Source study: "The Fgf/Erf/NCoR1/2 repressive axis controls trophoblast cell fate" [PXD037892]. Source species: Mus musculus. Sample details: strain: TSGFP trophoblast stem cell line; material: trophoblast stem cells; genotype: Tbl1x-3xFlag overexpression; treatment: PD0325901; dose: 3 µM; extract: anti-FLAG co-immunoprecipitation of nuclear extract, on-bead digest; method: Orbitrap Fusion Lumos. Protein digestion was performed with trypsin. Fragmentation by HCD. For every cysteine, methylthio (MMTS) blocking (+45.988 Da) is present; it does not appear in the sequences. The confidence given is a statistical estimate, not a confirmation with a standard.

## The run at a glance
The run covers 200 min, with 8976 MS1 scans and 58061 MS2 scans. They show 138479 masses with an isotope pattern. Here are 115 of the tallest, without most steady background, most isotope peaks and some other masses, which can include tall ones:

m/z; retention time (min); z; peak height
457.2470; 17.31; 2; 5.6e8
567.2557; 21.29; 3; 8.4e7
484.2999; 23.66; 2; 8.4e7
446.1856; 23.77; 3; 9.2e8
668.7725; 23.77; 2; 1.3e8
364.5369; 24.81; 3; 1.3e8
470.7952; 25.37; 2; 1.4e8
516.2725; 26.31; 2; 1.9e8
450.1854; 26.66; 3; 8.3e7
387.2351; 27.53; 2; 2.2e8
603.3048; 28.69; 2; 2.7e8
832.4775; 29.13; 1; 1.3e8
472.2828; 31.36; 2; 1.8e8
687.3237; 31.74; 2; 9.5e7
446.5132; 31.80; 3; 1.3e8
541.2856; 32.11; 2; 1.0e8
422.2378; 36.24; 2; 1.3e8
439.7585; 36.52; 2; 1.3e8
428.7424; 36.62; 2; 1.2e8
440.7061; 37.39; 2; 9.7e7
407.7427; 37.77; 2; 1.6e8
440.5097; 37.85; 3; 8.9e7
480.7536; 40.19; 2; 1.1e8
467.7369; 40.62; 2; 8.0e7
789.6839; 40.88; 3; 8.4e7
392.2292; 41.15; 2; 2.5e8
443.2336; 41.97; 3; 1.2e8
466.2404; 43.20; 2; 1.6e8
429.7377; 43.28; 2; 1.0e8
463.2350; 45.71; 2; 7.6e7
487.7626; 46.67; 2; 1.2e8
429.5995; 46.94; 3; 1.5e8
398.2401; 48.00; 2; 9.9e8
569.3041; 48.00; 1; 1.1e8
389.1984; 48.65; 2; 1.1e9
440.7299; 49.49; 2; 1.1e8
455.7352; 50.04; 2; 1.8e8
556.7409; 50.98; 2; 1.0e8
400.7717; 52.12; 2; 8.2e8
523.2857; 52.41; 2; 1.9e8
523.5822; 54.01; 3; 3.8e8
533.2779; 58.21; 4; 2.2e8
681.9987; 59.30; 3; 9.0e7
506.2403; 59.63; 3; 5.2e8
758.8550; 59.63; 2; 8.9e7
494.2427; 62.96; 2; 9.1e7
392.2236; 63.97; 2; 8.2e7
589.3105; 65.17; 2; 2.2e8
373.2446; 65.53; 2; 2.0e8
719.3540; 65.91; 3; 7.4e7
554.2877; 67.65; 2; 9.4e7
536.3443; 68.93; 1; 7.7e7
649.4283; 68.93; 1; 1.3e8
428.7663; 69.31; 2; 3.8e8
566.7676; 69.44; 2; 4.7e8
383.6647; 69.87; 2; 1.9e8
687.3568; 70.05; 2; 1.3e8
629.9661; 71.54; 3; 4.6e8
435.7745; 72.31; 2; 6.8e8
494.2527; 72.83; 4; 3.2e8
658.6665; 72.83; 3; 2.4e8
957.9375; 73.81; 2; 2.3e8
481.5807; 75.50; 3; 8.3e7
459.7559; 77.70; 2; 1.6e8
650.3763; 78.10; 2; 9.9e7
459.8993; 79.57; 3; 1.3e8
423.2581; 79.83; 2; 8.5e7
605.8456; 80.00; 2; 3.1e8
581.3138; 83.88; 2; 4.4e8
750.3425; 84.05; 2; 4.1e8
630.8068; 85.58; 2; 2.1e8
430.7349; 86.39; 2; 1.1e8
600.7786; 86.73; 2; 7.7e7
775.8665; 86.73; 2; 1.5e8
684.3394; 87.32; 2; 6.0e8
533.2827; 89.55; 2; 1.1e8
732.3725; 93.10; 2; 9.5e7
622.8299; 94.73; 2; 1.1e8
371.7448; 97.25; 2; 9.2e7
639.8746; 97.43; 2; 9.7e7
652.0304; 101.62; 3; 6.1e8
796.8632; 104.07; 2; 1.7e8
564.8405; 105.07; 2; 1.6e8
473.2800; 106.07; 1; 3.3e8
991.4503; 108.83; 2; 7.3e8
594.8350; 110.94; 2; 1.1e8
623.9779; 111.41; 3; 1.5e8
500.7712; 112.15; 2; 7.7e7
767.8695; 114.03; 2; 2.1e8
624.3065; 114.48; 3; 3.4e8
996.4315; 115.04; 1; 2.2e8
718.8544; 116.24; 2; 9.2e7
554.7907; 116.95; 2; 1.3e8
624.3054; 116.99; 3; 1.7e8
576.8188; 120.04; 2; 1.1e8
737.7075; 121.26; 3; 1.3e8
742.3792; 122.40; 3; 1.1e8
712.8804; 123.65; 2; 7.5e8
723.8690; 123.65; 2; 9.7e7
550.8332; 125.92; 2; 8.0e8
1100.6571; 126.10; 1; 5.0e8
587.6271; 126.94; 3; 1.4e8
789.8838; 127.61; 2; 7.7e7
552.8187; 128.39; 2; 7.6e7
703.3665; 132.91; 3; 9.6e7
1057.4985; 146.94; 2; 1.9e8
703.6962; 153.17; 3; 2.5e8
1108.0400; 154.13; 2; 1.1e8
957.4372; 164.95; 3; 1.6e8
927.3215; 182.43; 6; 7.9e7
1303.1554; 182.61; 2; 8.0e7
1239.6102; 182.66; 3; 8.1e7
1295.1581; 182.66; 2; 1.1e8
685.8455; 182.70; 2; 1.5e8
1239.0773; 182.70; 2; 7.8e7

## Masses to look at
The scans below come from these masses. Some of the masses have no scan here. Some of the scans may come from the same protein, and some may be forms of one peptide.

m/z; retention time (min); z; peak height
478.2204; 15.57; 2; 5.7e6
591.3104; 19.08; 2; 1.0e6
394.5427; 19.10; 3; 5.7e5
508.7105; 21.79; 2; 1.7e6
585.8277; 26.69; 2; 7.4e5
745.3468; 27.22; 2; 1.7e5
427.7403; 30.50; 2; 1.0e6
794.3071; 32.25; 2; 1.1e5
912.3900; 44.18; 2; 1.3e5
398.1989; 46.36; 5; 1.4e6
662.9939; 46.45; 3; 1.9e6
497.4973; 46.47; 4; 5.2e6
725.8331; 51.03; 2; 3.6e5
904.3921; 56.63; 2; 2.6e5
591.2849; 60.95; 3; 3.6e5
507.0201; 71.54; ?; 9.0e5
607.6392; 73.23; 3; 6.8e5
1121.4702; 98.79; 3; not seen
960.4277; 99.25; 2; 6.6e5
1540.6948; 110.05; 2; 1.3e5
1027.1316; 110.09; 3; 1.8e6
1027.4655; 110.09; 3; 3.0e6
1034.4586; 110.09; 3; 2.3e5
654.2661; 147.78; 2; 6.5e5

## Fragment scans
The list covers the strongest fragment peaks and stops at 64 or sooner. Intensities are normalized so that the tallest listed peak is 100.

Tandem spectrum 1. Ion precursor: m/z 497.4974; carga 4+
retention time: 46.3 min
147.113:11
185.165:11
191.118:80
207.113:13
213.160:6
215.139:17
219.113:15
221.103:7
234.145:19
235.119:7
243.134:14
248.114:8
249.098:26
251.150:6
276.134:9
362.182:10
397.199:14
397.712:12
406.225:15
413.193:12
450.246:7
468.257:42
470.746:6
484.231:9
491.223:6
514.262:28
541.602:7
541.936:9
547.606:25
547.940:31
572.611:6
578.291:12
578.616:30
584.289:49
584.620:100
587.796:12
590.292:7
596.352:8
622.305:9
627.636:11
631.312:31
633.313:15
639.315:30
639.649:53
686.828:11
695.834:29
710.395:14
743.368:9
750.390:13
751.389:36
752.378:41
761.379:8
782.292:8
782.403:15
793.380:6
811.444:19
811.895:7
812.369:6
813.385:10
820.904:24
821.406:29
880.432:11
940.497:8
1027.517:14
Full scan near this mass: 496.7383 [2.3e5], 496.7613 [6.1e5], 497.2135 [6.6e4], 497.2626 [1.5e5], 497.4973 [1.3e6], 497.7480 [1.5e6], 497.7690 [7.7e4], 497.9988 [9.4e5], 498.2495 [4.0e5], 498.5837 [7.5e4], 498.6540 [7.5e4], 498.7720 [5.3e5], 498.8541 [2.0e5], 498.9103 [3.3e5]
Proposed peptide: AFQHIESFSETNKPHSK
Assignment confidence: confident, 99%
Identified fragments: y(1) 147.11, a(2) 191.12, int. IE-CO 215.14, b(2) 219.11, y(2) 234.15, int. PH 235.12, int. IE 243.13, int. HI 251.15, int. FQ 276.13, y(7)-NH3 2+ 397.71, y(7) 2+ 406.23, int. FQH 413.19, y(4)-H2O 450.25, y(4) 468.26, y(8) 2+ 470.75, b(4) 484.23, y(9) 2+ 514.26, y(14) 3+ 547.61, y(14) 3+ 13C 547.94, y(10) 2+ 587.80, y(15) 3+ 590.29, y(5) 596.35, y(11)-H2O 2+ 622.31, y(11) 2+ 631.31, y(16) 3+ 639.32, y(16) 3+ 13C 639.65, y(12)-H2O 2+ 686.83, y(12) 2+ 695.83, y(6) 710.40, y(13)-H2O 2+ 743.37, y(13) 2+ 752.38, y(7) 811.44, y(14)-H2O 2+ 811.90, b(7) 813.39, y(14) 2+ 820.90, y(14) 2+ 13C 821.41, y(9) 1027.52

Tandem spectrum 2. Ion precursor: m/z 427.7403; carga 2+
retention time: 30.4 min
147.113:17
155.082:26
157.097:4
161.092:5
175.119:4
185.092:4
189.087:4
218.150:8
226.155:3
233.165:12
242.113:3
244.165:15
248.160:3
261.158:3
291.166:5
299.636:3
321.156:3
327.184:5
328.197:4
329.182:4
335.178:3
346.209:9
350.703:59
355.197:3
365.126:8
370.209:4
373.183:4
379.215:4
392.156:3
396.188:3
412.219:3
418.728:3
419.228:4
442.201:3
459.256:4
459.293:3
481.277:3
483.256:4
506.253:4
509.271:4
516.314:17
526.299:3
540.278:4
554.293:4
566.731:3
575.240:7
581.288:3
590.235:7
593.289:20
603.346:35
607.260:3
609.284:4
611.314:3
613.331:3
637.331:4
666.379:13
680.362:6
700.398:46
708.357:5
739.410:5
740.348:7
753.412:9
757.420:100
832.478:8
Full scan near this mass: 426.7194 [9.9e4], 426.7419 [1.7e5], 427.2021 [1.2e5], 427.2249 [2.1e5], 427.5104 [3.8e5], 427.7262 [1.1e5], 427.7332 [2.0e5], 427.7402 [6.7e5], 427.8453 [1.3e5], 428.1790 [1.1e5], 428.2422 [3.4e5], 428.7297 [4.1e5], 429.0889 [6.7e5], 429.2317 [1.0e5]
Proposed peptide: PGPSGLQAK
Assignment confidence: confident, 99%
Identified fragments: y(1) 147.11, b(2) 155.08, int. PS-CO 157.10, int. PS 185.09, y(2) 218.15, int. GPS 242.11, b(4)-H2O 321.16, y(3)-H2O 328.20, y(3)-NH3 329.18, y(3) 346.21, y(7) 2+ 350.70, int. PSGL 355.20, y(8)-H2O 2+ 370.21, y(8) 2+ 379.22, b(5) 396.19, precursor-NH3 2+ 419.23, y(4) 459.29, a(6) 481.28, int. PSGLQ 483.26, b(6) 509.27, y(5) 516.31, int. PSGLQA 554.29, y(6) 603.35, b(7) 637.33, y(7) 700.40, y(8)-H2O 739.41, y(8) 757.42

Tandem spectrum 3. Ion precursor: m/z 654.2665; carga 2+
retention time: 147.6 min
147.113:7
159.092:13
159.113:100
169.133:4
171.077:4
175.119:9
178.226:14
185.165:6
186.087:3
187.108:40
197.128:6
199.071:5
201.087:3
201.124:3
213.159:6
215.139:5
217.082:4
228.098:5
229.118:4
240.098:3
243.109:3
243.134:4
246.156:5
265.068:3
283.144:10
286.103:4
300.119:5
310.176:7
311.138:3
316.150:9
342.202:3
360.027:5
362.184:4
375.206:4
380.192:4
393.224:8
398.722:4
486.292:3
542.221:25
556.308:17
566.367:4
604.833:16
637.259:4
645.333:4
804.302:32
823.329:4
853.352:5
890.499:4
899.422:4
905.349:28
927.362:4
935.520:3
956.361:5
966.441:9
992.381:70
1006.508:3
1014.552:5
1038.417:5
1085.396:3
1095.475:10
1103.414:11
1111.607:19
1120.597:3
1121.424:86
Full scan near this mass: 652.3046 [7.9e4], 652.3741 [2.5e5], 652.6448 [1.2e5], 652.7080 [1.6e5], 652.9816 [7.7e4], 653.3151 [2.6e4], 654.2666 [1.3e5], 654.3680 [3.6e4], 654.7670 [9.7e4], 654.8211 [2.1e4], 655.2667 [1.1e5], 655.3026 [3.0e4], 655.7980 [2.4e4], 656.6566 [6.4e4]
Proposed peptide: SVESTCLCFAR
Assignment confidence: confident, 99%
Identified fragments: a(2) 159.11, y(1) 175.12, b(2) 187.11, int. ES-H2O 199.07, int. VE-CO 201.12, int. ES 217.08, int. VE 229.12, y(2) 246.16, b(3) 316.15, y(3) 393.22, y(4) 542.22, y(6) 804.30, y(7) 905.35, y(8) 992.38, y(9)-H2O 1103.41, y(9) 1121.42
Probable co-eluting peptide: VLELEECLGTR (2+, m/z 654.32): b(2) 213.16, b(3) 342.20, y(7) 853.35, y(8) 966.44, y(9) 1095.48

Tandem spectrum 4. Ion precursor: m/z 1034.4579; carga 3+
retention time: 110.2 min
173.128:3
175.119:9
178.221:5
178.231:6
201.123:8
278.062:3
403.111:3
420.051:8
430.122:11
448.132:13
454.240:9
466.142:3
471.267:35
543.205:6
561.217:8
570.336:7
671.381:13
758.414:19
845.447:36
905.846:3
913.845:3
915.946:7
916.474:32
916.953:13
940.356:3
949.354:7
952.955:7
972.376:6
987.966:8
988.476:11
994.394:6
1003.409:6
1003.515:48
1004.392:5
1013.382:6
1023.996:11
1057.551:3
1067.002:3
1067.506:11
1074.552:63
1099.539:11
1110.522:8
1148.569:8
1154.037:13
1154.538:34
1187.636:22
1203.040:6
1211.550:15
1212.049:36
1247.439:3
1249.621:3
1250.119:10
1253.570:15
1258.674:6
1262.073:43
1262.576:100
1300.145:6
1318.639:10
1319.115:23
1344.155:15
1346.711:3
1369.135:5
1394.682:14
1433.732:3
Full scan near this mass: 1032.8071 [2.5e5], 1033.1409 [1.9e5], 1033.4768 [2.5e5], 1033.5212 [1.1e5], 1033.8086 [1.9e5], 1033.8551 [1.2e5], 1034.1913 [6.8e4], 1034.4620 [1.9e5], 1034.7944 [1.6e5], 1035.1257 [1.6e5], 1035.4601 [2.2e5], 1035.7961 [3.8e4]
Proposed peptide: no confident match

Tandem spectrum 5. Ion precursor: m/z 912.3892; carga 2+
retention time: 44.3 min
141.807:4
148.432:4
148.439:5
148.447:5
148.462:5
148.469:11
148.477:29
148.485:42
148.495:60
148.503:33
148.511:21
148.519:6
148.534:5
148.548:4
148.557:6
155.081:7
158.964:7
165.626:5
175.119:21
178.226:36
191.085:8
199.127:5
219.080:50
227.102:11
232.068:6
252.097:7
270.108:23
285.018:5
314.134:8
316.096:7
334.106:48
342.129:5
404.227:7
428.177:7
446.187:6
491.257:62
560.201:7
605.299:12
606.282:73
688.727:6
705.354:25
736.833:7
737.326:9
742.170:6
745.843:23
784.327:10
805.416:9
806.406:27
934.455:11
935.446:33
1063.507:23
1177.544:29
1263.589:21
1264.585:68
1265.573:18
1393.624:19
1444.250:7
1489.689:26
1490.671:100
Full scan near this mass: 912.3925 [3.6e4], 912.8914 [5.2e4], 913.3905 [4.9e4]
Proposed peptide: M[+15.9949]ADPESNQETVN[+0.9840]SSAAR
Assignment confidence: confident, 99%
Identified fragments: b(2)-CH4SO 155.08, y(1) 175.12, a(2) 191.09, b(2) 219.08, int. PE 227.10, b(3)-CH4SO 270.11, int. PES 314.13, b(3)-H2O 316.10, b(3) 334.11, int. DPE 342.13, y(4) 404.23, int. PESN 428.18, y(5) 491.26, b(5) 560.20, y(6) 606.28, y(7) 705.35, y(14)-H2O 2+ 736.83, y(14)-NH3 2+ 737.33, y(14) 2+ 745.84, y(8) 806.41, y(9) 935.45, y(10) 1063.51, y(11) 1177.54, y(12) 1264.59, y(13) 1393.62, y(14) 1490.67

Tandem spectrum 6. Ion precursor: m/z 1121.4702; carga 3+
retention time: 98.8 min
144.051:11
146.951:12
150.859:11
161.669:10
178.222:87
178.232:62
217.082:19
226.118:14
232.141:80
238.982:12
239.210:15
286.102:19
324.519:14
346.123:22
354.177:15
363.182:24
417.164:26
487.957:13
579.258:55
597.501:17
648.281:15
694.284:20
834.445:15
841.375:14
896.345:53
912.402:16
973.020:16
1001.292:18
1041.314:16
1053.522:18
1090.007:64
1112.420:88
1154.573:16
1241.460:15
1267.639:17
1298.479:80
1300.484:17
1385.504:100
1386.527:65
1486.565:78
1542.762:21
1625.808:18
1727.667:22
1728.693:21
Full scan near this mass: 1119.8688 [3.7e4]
Proposed peptide: TDEAPQGAAASSSVAGAVGM[+15.9949]TTSGESESDDSEMGR at M+1
Assignment confidence: fairly confident, 90%
Identified fragments: b(2) 217.08, int. PQ 226.12, y(2) 232.14, b(3) 346.12, int. APQG 354.18, y(3) 363.18, b(4) 417.16, y(5) 579.26, y(6) 694.28, b(9) 841.38, y(8) 896.35, b(10) 912.40, y(10) 1112.42, y(11) 1241.46, y(12) 1298.48, y(13) 1385.50, y(14) 1486.57, y(17)-CH4SO 1727.67

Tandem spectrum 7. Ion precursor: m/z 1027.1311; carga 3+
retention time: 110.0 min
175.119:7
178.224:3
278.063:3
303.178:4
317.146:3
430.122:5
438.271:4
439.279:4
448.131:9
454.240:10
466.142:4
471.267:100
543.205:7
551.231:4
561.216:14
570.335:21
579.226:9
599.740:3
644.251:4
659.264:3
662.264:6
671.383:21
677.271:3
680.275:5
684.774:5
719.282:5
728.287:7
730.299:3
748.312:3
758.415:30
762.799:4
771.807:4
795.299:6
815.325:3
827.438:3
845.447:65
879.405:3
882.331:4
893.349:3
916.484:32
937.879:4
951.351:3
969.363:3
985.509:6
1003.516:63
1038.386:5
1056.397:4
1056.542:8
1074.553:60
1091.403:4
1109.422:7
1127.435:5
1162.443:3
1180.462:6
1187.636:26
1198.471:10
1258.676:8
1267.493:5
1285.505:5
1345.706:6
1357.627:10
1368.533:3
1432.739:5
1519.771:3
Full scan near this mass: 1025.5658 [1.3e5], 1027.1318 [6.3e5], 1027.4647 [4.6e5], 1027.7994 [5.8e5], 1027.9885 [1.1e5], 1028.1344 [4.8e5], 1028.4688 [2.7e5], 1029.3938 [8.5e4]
Proposed peptide: AGCSTITDSSSAASTSSSSSAIASASSTVPAGAR
Assignment confidence: confident, 99%
Identified fragments: y(1) 175.12, b(3) 278.06, y(3) 303.18, int. SSAA 317.15, b(5)-H2O 448.13, y(5)-NH3 454.24, b(5) 466.14, y(5) 471.27, a(6) 551.23, b(6)-H2O 561.22, y(6) 570.34, b(6) 579.23, b(7)-H2O 662.26, y(7) 671.38, b(7) 680.28, y(8) 758.42, b(8) 795.30, y(9)-H2O 827.44, y(9) 845.45, b(9) 882.33, y(10) 916.48, b(10)-H2O 951.35, b(10) 969.36, y(11)-H2O 985.51, y(11) 1003.52, b(11)-H2O 1038.39, b(11) 1056.40, y(12)-H2O 1056.54, y(12) 1074.55, b(12)-H2O 1109.42, b(12) 1127.44, b(13)-H2O 1180.46, y(13) 1187.64, b(13) 1198.47, y(14) 1258.68, b(14)-H2O 1267.49, b(14) 1285.51, y(15) 1345.71, b(15)-H2O 1368.53, y(16) 1432.74, y(17) 1519.77

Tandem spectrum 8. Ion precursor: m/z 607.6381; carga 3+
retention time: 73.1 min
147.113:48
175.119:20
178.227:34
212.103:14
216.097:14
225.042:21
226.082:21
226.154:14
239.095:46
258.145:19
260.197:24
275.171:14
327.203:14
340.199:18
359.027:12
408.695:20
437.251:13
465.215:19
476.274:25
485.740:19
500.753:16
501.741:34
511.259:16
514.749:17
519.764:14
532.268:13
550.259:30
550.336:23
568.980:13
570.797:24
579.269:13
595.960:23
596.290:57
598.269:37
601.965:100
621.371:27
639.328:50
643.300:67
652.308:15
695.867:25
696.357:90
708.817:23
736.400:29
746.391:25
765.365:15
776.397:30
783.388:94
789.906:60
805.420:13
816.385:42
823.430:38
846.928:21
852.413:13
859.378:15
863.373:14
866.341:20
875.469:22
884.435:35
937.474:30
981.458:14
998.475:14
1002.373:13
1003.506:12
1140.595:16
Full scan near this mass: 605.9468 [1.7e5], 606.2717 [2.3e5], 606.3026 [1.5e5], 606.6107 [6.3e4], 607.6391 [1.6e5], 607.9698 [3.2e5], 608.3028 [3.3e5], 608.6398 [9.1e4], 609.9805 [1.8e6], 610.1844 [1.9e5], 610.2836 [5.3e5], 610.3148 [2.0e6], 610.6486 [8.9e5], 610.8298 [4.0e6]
Proposed peptide: KPNPLAN[+0.9840]SNTSGYSELK
Assignment confidence: confident, 99%
Identified fragments: y(1) 147.11, int. PN 212.10, int. NT 216.10, b(2) 226.15, y(2) 260.20, b(3) 340.20, b(4) 437.25, y(4) 476.27, b(10) 2+ 519.76, b(5) 550.34, precursor-NH3 3+ 601.97, b(6) 621.37, y(5) 639.33, y(6) 696.36, b(7) 736.40, y(7) 783.39, b(8)-H2O 805.42, b(8) 823.43, y(8) 884.44, b(9) 937.47, y(9)-NH3 981.46, y(9) 998.48

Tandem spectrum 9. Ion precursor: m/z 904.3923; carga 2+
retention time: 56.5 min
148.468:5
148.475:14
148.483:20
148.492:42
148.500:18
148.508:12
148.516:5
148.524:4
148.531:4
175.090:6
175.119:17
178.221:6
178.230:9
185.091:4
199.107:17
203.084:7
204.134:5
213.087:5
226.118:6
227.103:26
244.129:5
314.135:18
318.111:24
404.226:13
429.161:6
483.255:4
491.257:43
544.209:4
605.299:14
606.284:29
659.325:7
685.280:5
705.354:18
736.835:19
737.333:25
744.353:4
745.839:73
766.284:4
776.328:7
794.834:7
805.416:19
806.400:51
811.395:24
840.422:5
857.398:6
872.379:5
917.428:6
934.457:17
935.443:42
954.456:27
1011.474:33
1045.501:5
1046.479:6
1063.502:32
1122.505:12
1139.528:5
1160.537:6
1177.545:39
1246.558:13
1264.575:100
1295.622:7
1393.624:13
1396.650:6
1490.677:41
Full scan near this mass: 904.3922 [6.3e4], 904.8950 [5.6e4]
Compared with scan 5, this peptide measures about 15.99 Da lighter. Recurring here: that scan's y(8), y(9), y(10), y(11), y(12), y(13), y(14) and y(14) 2+. Shifted by that mass: scan 5's b(2) to 203.08, b(3) to 318.11, b(5) to 544.21.
Proposed peptide: MADPESNQETVN[+0.9840]SSAAR
Assignment confidence: confident, 98%
Identified fragments: a(2) 175.09, y(1) 175.12, int. DP-CO 185.09, int. PE-CO 199.11, b(2) 203.08, int. DP 213.09, int. PE 227.10, int. PES 314.14, b(3) 318.11, y(4) 404.23, int. DPES 429.16, y(5) 491.26, b(5) 544.21, y(6) 606.28, int. PESNQE 685.28, y(7) 705.35, y(14)-H2O 2+ 736.84, y(14)-NH3 2+ 737.33, y(14) 2+ 745.84, y(15)-NH3 2+ 794.83, y(8) 806.40, y(9)-H2O 917.43, y(9) 935.44, y(10)-H2O 1045.50, y(10)-NH3 1046.48, y(10) 1063.50, y(11) 1177.55, y(12)-H2O 1246.56, y(12) 1264.58, y(13) 1393.62, y(14) 1490.68

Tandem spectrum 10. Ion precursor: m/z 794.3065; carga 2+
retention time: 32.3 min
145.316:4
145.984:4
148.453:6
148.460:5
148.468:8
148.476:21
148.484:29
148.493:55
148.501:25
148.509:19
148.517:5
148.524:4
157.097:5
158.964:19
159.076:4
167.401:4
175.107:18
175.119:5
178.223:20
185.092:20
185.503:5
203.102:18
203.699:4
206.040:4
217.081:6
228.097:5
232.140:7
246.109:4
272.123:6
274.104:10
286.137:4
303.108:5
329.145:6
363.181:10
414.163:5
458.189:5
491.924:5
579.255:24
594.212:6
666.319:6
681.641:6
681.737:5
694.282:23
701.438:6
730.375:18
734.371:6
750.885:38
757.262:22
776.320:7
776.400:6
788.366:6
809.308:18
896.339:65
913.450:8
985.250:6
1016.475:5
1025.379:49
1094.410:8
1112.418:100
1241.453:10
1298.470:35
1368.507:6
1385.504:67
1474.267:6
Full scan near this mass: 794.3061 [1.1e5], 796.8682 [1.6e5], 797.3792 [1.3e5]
Proposed peptide: TTSGESESDDSEMGR
Assignment confidence: confident, 99%
Identified fragments: a(2) 175.11, y(1) 175.12, b(2)-H2O 185.09, b(2) 203.10, int. ES 217.08, int. TSG-H2O 228.10, y(2) 232.14, int. TSG 246.11, b(3)-H2O 272.12, int. SGE 274.10, b(4)-H2O 329.15, y(3) 363.18, b(5)-H2O 458.19, y(5) 579.26, y(6) 694.28, y(7) 809.31, y(8) 896.34, y(9) 1025.38, y(10)-H2O 1094.41, y(10) 1112.42, y(11) 1241.45, y(12) 1298.47, y(13) 1385.50

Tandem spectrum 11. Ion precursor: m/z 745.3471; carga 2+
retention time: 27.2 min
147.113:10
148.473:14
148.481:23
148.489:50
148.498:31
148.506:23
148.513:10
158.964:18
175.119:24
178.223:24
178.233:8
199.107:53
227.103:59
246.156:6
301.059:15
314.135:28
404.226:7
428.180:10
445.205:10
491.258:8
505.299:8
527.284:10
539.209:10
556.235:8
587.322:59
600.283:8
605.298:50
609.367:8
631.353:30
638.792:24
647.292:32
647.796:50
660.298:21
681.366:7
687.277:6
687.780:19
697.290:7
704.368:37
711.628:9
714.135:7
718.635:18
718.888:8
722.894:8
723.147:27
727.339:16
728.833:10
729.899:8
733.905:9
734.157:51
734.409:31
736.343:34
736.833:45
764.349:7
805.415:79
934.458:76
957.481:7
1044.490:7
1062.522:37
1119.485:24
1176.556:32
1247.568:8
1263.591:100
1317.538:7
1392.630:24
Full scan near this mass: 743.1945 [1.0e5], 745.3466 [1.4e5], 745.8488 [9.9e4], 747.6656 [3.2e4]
Relative to scan 9, this peptide measures about 318.09 Da lighter. The peaks in common include that scan's y(1), y(4) and y(5).
Proposed peptide: PESNQETVNSSAAR
Assignment confidence: confident, 99%
Identified fragments: y(1) 175.12, a(2) 199.11, b(2) 227.10, y(2) 246.16, b(3) 314.14, y(4) 404.23, b(4) 428.18, y(5) 491.26, b(5)-NH3 539.21, b(5) 556.24, y(6) 605.30, y(7) 704.37, precursor-H2O 2+ 736.34, precursor-NH3 2+ 736.83, y(8) 805.42, y(9) 934.46, y(10) 1062.52, y(11) 1176.56, y(12) 1263.59, y(13) 1392.63

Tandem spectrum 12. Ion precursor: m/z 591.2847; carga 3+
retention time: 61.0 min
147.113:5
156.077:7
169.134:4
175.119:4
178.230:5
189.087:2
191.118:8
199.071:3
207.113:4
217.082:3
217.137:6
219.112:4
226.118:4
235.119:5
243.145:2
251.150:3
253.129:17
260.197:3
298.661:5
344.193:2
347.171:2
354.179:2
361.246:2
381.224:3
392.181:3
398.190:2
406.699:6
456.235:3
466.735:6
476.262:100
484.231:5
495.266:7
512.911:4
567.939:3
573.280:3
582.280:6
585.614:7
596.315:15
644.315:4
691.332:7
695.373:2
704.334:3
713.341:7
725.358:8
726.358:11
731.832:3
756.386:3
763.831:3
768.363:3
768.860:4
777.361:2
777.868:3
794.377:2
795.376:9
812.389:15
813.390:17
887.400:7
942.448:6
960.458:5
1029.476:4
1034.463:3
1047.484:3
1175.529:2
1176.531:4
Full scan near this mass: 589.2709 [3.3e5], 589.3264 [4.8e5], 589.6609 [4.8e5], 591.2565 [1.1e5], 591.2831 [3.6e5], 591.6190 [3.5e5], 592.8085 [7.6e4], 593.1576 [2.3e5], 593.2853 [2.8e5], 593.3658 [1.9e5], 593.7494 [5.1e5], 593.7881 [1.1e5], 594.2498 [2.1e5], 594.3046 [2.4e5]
Relative to scan 1, this peptide measures about 215.13 Da lighter. Shared peaks include scan 1's b(2), b(4) and b(7). Moved by the same mass, divided by the ion's charge: scan 1's y(4) to 253.13 (y(2) here), y(5) to 381.22 (y(3) here), y(6) to 495.27 (y(4) here), y(7) to 596.32 (y(5) here), y(7) 2+ to 298.66 (y(5) 2+ here).
Proposed peptide: AFQHIESFSETNKPH
Assignment confidence: confident, 99%
Identified fragments: y(1) 156.08, int. ES-CO 189.09, y(3) 2+ 191.12, int. ES-H2O 199.07, int. ES 217.08, b(2) 219.11, y(2)-H2O 235.12, int. NK 243.15, int. HI 251.15, y(2) 253.13, y(5) 2+ 298.66, int. TNK 344.19, b(3) 347.17, y(6)-H2O 2+ 354.18, y(3) 381.22, b(7)-H2O 2+ 398.19, y(7) 2+ 406.70, a(4) 456.24, b(4) 484.23, y(4) 495.27, precursor-NH3 3+ 585.61, y(5) 596.32, y(12)-H2O 2+ 704.33, y(12) 2+ 713.34, y(6) 725.36, b(6) 726.36, y(13)-H2O 2+ 768.36, y(13)-NH3 2+ 768.86, y(7)-H2O 794.38, b(7)-H2O 795.38, y(7) 812.39, b(7) 813.39, b(8)-H2O 942.45, b(8) 960.46, b(9)-H2O 1029.48, b(9) 1047.48, y(10) 1175.53, b(10) 1176.53

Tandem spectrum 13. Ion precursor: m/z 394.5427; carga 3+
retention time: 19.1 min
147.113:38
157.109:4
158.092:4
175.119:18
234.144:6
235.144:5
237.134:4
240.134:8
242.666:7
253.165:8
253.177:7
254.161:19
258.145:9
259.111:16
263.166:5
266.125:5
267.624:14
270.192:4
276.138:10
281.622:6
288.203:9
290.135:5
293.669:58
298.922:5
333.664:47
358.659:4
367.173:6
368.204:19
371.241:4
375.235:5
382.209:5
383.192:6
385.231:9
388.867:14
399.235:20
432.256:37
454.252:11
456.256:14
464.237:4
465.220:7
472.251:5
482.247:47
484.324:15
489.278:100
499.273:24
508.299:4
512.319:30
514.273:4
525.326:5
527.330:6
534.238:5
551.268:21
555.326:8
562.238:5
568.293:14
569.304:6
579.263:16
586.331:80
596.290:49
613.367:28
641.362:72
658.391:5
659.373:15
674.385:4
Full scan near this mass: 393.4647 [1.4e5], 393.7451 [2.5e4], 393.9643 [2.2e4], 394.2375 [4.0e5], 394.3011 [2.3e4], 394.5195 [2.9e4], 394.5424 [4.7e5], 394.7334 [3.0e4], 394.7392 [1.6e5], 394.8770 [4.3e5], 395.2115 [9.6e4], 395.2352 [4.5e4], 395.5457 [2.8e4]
Proposed peptide: RPNNNPGGSLR
Assignment confidence: confident, 99%
Identified fragments: y(1)-H2O 157.11, y(1)-NH3 158.09, y(1) 175.12, b(2)-NH3 237.13, int. GSL-H2O 240.13, b(2) 254.16, int. GSL 258.15, y(2)-H2O 270.19, y(2) 288.20, b(5)-NH3 2+ 290.14, y(6) 2+ 293.67, b(7)-NH3 2+ 367.17, b(3) 368.20, y(3) 375.24, precursor-NH3 3+ 388.87, y(4) 432.26, a(4) 454.25, b(4)-H2O 464.24, b(4)-NH3 465.22, y(5)-NH3 472.25, b(4) 482.25, y(5) 489.28, a(5) 568.29, y(6)-NH3 569.30, b(5)-NH3 579.26, y(6) 586.33, b(5) 596.29

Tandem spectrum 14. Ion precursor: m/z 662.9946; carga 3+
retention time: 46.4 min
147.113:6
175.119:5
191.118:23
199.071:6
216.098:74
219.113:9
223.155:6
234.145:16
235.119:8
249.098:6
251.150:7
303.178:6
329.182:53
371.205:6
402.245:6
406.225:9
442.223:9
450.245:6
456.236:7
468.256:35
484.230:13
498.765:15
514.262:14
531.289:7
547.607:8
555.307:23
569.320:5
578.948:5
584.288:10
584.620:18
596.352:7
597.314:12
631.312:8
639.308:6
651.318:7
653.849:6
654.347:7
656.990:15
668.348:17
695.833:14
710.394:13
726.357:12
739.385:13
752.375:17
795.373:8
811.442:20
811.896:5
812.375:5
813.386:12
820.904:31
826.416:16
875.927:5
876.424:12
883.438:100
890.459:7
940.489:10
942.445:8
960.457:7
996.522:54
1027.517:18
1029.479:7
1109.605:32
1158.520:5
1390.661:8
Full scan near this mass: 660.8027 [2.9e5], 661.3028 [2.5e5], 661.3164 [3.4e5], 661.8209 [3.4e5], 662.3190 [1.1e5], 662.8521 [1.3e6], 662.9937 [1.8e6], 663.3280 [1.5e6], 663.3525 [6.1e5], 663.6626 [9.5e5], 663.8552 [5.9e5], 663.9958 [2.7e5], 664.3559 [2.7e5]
The same neutral mass as scan 1, at another charge and at about the same time. Shared peaks include that scan's y(7) 2+, y(9), y(9) 2+, y(11) 2+, y(12) 2+, y(13) 2+, y(14) 2+ and y(14) 3+.
Proposed peptide: AFQHIESFSETNKPHSK
Assignment confidence: confident, 99%
Identified fragments: y(1) 147.11, a(2) 191.12, b(2) 219.11, int. HI-CO 223.16, y(2) 234.15, int. PH 235.12, int. HI 251.15, y(3) 371.21, y(7) 2+ 406.23, y(4)-H2O 450.25, a(4) 456.24, y(4) 468.26, b(4) 484.23, y(9) 2+ 514.26, y(14) 3+ 547.61, a(5) 569.32, y(5) 596.35, b(5) 597.31, y(11) 2+ 631.31, precursor-H2O 3+ 656.99, y(12) 2+ 695.83, y(6) 710.39, b(6) 726.36, y(13) 2+ 752.38, b(7)-H2O 795.37, y(7) 811.44, y(14)-H2O 2+ 811.90, b(7) 813.39, y(14) 2+ 820.90, y(15)-H2O 2+ 875.93, y(15)-NH3 2+ 876.42, y(8) 940.49, b(8)-H2O 942.45, b(8) 960.46, y(9) 1027.52, b(9)-H2O 1029.48, b(10)-H2O 1158.52, y(12) 1390.66
Probable co-eluting peptide: SQLLGSAHEVQR (2+, m/z 662.85): y(1) 175.12, b(2) 216.10, y(2) 303.18, b(3) 329.18, y(3) 402.25, y(4) 531.29, y(5) 668.35, y(6) 739.39, y(7) 826.42, y(8) 883.44, y(9) 996.52, y(10) 1109.61

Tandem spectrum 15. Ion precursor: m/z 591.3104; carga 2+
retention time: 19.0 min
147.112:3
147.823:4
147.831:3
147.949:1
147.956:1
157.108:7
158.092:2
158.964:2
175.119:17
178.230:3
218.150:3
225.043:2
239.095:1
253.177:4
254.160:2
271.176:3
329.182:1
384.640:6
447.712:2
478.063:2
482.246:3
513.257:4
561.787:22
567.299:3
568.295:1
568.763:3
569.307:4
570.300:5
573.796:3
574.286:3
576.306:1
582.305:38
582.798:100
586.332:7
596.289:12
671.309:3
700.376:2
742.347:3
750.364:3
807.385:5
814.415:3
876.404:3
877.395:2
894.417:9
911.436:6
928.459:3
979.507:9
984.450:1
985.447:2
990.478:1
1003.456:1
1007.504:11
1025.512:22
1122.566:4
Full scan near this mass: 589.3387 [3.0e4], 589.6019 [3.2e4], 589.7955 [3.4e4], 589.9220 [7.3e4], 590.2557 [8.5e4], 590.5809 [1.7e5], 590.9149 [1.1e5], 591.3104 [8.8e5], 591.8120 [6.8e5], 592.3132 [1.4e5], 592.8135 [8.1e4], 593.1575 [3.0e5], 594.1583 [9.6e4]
Same neutral mass as scan 13, in a different charge state and at about the same time. Shared peaks include scan 13's b(2), b(4), b(5), y(1) and y(6).
Proposed peptide: RPNNNPGGSLR
Assignment confidence: confident, 99%
Identified fragments: y(1)-H2O 157.11, y(1)-NH3 158.09, y(1) 175.12, b(2) 254.16, y(2)-NH3 271.18, b(9) 2+ 447.71, b(4) 482.25, y(10) 2+ 513.26, a(5) 568.30, y(6)-NH3 569.31, precursor-H2O 2+ 582.31, precursor-NH3 2+ 582.80, y(6) 586.33, b(5) 596.29, y(7) 700.38, b(7) 750.36, b(8) 807.39, y(8) 814.42, b(9)-H2O 876.40, b(9)-NH3 877.40, b(9) 894.42, y(9)-NH3 911.44, y(9) 928.46, a(10) 979.51, b(10)-NH3 990.48, b(10) 1007.50, y(10) 1025.51

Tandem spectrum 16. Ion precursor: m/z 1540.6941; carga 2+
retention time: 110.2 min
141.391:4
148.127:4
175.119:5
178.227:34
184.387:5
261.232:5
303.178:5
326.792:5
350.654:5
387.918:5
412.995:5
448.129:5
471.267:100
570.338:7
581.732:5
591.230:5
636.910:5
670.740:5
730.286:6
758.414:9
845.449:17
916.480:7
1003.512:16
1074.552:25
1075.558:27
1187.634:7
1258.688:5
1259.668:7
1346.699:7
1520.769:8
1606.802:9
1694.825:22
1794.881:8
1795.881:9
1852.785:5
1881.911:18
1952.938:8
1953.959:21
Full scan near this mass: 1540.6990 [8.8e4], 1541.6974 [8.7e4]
Proposed peptide: AGCSTITDSSSAASTSSSSSAIASASSTVPAGAR at M+1
Assignment confidence: fairly confident, 90%
Identified fragments: y(1) 175.12, y(3) 303.18, b(5)-H2O 448.13, y(5) 471.27, y(6) 570.34, y(8) 758.41, y(9) 845.45, y(10) 916.48, y(11) 1003.51, y(12) 1074.55, y(12) 13C 1075.56, y(13) 1187.63, y(18) 1606.80, y(20) 1794.88, y(20) 13C 1795.88, y(21) 1881.91, y(22) 1952.94

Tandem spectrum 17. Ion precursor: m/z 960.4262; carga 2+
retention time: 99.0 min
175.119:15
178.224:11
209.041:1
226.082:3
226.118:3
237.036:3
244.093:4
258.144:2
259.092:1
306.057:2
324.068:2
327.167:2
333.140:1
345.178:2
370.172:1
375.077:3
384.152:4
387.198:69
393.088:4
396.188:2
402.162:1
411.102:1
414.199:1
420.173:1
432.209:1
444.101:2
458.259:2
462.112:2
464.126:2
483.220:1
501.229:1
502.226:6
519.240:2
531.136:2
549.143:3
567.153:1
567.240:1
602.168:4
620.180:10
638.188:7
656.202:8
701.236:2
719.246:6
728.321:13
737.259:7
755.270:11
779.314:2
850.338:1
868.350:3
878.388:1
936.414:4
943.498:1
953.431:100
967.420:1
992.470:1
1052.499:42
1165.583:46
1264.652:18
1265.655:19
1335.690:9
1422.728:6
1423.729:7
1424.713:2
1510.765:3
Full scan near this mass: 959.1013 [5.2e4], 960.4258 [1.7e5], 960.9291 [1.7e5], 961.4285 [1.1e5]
Proposed peptide: SCSSSSAVIVPQPEDPDR
Assignment confidence: confident, 99%
Identified fragments: y(1) 175.12, a(2) 209.04, int. PQ 226.12, b(2) 237.04, int. SAV 258.14, b(3)-H2O 306.06, b(3) 324.07, int. SSSA 333.14, int. SSAV 345.18, y(3)-NH3 370.17, y(3) 387.20, b(4)-H2O 393.09, b(4) 411.10, y(4) 502.23, b(6)-H2O 567.15, int. PQPED 567.24, b(7)-H2O 638.19, b(7) 656.20, y(6) 728.32, b(8)-H2O 737.26, b(8) 755.27, b(9)-H2O 850.34, b(9) 868.35, y(8) 953.43, b(10) 967.42, y(9) 1052.50, y(10) 1165.58, y(11) 1264.65, y(11) 13C 1265.66, y(12) 1335.69, y(13) 1422.73, y(13) 13C 1423.73

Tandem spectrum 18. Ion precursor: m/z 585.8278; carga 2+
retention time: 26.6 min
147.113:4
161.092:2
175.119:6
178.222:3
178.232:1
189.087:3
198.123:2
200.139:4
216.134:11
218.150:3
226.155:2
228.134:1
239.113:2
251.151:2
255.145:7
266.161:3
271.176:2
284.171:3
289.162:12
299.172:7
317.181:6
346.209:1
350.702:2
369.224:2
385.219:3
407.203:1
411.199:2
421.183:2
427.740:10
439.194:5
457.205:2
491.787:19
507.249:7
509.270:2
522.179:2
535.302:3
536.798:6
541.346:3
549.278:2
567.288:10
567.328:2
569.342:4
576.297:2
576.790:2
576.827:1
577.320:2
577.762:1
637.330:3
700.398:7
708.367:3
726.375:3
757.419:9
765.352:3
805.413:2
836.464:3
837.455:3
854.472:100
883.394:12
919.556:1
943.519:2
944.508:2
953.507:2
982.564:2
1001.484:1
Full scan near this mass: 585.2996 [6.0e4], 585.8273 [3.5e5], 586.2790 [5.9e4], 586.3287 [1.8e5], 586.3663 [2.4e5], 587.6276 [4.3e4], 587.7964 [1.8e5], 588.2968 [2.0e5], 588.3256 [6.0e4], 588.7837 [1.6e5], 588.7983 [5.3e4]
Against scan 2, this peptide measures about 316.18 Da heavier. The peaks in common include that scan's y(1), y(2), y(3), y(7), y(7) 2+ and y(8). Shifted by that mass: that scan's b(7) to 953.51 (b(10) here).
Proposed peptide: TSKPGPSGLQAK
Assignment confidence: confident, 99%
Identified fragments: y(1) 147.11, a(2) 161.09, b(2) 189.09, int. SK-H2O 198.12, y(2)-H2O 200.14, int. SK 216.13, y(2) 218.15, int. KP 226.16, b(3)-H2O 299.17, b(3) 317.18, y(3) 346.21, y(7) 2+ 350.70, y(9) 2+ 427.74, y(10) 2+ 491.79, int. PGPSGL 509.27, y(11) 2+ 535.30, precursor-H2O 2+ 576.83, b(7)-H2O 637.33, y(7) 700.40, y(8) 757.42, y(9)-H2O 836.46, y(9) 854.47, b(10) 953.51, y(10) 982.56

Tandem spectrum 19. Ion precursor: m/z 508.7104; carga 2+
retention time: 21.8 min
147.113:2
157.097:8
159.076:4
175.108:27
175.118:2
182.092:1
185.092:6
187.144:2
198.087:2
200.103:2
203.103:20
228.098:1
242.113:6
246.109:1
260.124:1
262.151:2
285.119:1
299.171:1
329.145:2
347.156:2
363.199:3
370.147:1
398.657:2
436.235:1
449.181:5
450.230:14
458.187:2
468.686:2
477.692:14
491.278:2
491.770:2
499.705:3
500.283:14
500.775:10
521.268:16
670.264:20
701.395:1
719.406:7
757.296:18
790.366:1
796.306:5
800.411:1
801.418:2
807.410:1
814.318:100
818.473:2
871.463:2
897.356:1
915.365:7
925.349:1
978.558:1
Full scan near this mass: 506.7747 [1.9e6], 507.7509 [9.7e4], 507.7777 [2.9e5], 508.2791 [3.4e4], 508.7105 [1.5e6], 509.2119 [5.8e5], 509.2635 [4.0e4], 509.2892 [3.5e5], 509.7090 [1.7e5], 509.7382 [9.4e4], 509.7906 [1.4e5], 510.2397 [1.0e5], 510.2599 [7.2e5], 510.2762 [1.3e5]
Proposed peptide: TTGSCASTSR
Assignment confidence: confident, 99%
Identified fragments: int. TG 159.08, a(2) 175.11, y(1) 175.12, b(2)-H2O 185.09, b(2) 203.10, int. TGS-H2O 228.10, b(3)-H2O 242.11, int. TGS 246.11, b(3) 260.12, y(2) 262.15, b(4)-H2O 329.15, b(4) 347.16, y(3) 363.20, y(7)-H2O 2+ 370.15, y(8)-H2O 2+ 398.66, y(9)-H2O 2+ 449.18, y(4) 450.23, y(9) 2+ 458.19, precursor-H2O 2+ 499.71, y(5) 521.27, y(6) 670.26, y(7) 757.30, y(8)-H2O 796.31, y(8) 814.32, y(9)-H2O 897.36, y(9) 915.37

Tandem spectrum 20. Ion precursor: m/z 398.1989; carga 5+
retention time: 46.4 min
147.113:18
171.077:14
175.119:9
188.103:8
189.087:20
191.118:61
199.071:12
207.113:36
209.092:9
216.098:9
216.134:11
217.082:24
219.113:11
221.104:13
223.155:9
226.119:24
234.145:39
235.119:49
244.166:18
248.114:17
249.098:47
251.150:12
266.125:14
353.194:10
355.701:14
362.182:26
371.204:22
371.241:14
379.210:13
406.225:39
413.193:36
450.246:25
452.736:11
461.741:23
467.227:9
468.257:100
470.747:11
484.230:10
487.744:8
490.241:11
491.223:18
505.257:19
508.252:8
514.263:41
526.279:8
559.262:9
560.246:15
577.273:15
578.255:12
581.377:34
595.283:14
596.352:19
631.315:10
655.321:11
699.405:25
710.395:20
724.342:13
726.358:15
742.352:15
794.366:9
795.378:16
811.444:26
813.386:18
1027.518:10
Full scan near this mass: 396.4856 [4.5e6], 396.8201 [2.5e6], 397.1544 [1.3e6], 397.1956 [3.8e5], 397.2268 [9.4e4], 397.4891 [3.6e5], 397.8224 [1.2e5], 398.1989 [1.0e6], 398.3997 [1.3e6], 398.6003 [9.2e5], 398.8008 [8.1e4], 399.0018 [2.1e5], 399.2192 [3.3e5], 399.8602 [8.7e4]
Same neutral mass as scan 1, in a different charge state and at about the same time. Shared peaks include scan 1's y(5), y(6), y(7), y(7) 2+, y(8) 2+, y(9), y(9) 2+ and y(11) 2+.
Proposed peptide: AFQHIESFSETNKPHSK
Assignment confidence: confident, 99%
Identified fragments: y(1) 147.11, int. TN-CO 188.10, int. ES-CO 189.09, a(2) 191.12, int. ES-H2O 199.07, int. TN 216.10, y(2)-H2O 216.13, int. ES 217.08, b(2) 219.11, int. HI-CO 223.16, y(4)-NH3 2+ 226.12, y(2) 234.15, int. PH 235.12, int. HI 251.15, int. QH 266.13, y(3)-H2O 353.19, y(6) 2+ 355.70, y(3) 371.20, int. QHI 379.21, y(7) 2+ 406.23, int. FQH 413.19, y(4)-H2O 450.25, y(8)-H2O 2+ 461.74, int. HIES 467.23, y(4) 468.26, y(8) 2+ 470.75, b(4) 484.23, y(9)-H2O 2+ 505.26, int. QHIE 508.25, y(9) 2+ 514.26, int. FQHI 526.28, y(5) 596.35, y(11) 2+ 631.32, y(6) 710.40, b(6) 726.36, b(7)-H2O 795.38, y(7) 811.44, b(7) 813.39, y(9) 1027.52

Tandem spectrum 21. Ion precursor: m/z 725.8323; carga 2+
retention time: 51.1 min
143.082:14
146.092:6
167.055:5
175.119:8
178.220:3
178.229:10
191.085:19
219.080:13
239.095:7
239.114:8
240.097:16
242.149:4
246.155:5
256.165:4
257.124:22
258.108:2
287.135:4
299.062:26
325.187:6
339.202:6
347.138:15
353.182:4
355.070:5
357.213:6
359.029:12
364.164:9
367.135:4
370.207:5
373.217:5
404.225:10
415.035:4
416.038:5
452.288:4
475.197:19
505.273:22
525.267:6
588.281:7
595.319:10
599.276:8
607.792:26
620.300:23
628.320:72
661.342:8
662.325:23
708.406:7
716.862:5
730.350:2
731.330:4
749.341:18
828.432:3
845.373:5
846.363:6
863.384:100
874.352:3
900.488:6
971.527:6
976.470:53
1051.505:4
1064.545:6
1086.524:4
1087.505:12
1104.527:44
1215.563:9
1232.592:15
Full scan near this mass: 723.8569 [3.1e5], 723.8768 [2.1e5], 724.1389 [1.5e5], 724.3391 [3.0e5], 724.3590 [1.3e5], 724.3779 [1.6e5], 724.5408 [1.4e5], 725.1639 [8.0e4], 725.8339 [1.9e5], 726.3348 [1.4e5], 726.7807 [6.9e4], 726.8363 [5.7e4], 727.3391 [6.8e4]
Proposed peptide: SMQQINEDTGTAR
Assignment confidence: confident, 99%
Identified fragments: y(1) 175.12, a(2) 191.09, b(2) 219.08, int. QI 242.15, y(2) 246.16, int. QQ 257.12, b(3) 347.14, int. QQI 370.21, y(4) 404.23, b(4) 475.20, y(5) 505.27, b(5) 588.28, y(11)-H2O 2+ 607.79, y(6) 620.30, y(7)-H2O 731.33, y(7) 749.34, y(8)-H2O 845.37, y(8)-NH3 846.36, y(8) 863.38, y(9) 976.47, y(10)-H2O 1086.52, y(10)-NH3 1087.51, y(10) 1104.53, y(11)-NH3 1215.56, y(11) 1232.59

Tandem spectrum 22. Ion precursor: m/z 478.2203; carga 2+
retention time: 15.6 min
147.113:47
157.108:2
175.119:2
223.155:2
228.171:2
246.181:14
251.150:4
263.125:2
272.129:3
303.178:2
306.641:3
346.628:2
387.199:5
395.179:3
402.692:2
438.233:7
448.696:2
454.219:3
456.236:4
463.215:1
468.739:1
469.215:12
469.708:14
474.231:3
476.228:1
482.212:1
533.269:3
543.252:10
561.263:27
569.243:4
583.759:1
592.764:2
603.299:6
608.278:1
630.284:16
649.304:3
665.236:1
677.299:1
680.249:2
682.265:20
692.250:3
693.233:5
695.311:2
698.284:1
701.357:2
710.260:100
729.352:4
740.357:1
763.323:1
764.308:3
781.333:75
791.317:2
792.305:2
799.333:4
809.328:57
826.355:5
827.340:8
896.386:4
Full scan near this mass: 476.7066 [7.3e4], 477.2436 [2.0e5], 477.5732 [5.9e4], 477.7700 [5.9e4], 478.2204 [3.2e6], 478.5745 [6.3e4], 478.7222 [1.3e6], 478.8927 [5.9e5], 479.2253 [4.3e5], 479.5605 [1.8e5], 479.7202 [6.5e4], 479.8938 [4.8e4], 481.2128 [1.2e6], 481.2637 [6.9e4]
Proposed peptide: RTESSCVK
Assignment confidence: confident, 99%
Identified fragments: y(1) 147.11, y(2)-H2O 228.17, y(2) 246.18, b(5)-H2O 2+ 272.13, b(6)-H2O 2+ 346.63, b(3) 387.20, y(3) 395.18, precursor-H2O 2+ 469.22, precursor-NH3 2+ 469.71, b(4) 474.23, y(4) 482.21, a(5) 533.27, b(5)-H2O 543.25, b(5) 561.26, y(5) 569.24, a(6) 682.27, b(6)-H2O 692.25, b(6)-NH3 693.23, y(6) 698.28, b(6) 710.26, a(7) 781.33, b(7)-H2O 791.32, b(7)-NH3 792.31, y(7) 799.33, b(7) 809.33
Probable co-eluting peptide: HLENNSHFGSHR (3+, m/z 478.89): y(1) 175.12, b(2) 251.15, y(5) 603.30, b(5) 608.28, b(6) 695.31, y(6) 740.36

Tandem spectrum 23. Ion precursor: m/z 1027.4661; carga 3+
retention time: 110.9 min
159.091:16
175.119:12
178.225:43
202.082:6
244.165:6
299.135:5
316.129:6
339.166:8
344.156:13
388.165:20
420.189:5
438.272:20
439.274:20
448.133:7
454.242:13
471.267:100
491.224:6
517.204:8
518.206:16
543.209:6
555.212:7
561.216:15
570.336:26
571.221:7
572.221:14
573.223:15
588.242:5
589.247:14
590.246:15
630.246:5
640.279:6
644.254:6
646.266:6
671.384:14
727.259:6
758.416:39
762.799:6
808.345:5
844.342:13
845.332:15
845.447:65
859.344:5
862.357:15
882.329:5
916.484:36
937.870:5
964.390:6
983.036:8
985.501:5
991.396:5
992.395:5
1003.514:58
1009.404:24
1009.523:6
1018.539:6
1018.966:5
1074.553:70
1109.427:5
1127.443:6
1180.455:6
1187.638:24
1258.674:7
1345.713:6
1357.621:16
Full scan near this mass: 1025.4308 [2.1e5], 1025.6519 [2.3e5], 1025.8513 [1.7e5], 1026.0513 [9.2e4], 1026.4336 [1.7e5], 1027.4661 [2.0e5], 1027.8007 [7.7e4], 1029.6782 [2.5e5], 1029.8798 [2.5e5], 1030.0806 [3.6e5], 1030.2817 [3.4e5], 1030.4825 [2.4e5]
Proposed peptide: AGCSTITDSSSAASTSSSSSAIASASSTVPAGAR at M+1
Assignment confidence: fairly confident, 90%
Identified fragments: y(1) 175.12, b(5)-H2O 448.13, y(5)-NH3 454.24, y(5) 471.27, b(6)-H2O 561.22, y(6) 570.34, y(7) 671.38, y(8) 758.42, y(9) 845.45, b(9) 882.33, y(10) 916.48, y(11)-H2O 985.50, y(11) 1003.51, y(12) 1074.55, b(12)-H2O 1109.43, b(12) 1127.44, b(13)-H2O 1180.46, y(13) 1187.64, y(14) 1258.67, y(15) 1345.71

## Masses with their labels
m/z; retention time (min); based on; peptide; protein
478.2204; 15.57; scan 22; RTESSCVK; Trip12
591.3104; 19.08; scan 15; RPNNNPGGSLR; Trip12
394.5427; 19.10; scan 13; RPNNNPGGSLR; Trip12
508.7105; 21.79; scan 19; TTGSCASTSR; Trip12
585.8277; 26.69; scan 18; TSKPGPSGLQAK; Trip12
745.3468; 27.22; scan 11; PESNQETVNSSAAR; Trip12
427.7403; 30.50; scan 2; PGPSGLQAK; Trip12
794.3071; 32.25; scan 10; TTSGESESDDSEMGR; Trip12
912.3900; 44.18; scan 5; M[+15.9949]ADPESNQETVN[+0.9840]SSAAR; Trip12
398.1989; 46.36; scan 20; AFQHIESFSETNKPHSK; Trip12
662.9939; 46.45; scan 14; AFQHIESFSETNKPHSK; Trip12
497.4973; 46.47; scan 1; AFQHIESFSETNKPHSK; Trip12
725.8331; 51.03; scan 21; SMQQINEDTGTAR; Trip12
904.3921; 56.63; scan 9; MADPESNQETVN[+0.9840]SSAAR; Trip12
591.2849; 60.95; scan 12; AFQHIESFSETNKPH; Trip12
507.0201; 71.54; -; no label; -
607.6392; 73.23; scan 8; KPNPLAN[+0.9840]SNTSGYSELK; Trip12
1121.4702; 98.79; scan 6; TDEAPQGAAASSSVAGAVGM[+15.9949]TTSGESESDDSEMGR at M+1; Trip12
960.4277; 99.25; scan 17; SCSSSSAVIVPQPEDPDR; Trip12
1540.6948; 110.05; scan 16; AGCSTITDSSSAASTSSSSSAIASASSTVPAGAR at M+1; Trip12
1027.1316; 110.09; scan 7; AGCSTITDSSSAASTSSSSSAIASASSTVPAGAR; Trip12
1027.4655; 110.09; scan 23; AGCSTITDSSSAASTSSSSSAIASASSTVPAGAR at M+1; Trip12
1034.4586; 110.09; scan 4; no label; -
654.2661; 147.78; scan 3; SVESTCLCFAR; Trip12

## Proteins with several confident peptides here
- Scans 1, 2, 3, 5, 6, 7, 8, 9, 10, 11, 12, 13, 14, 15, 16, 17, 18, 19, 20, 21, 22 and 23: 16 peptides of E3 ubiquitin-protein ligase TRIP12 (Trip12, G5E870). These scans cover residues 4-14, 34-51, 94-110, 151-158, 188-221, 287-298, 328-337, 356-407, 624-634, 815-827 and 832-848 of its 2025 residues.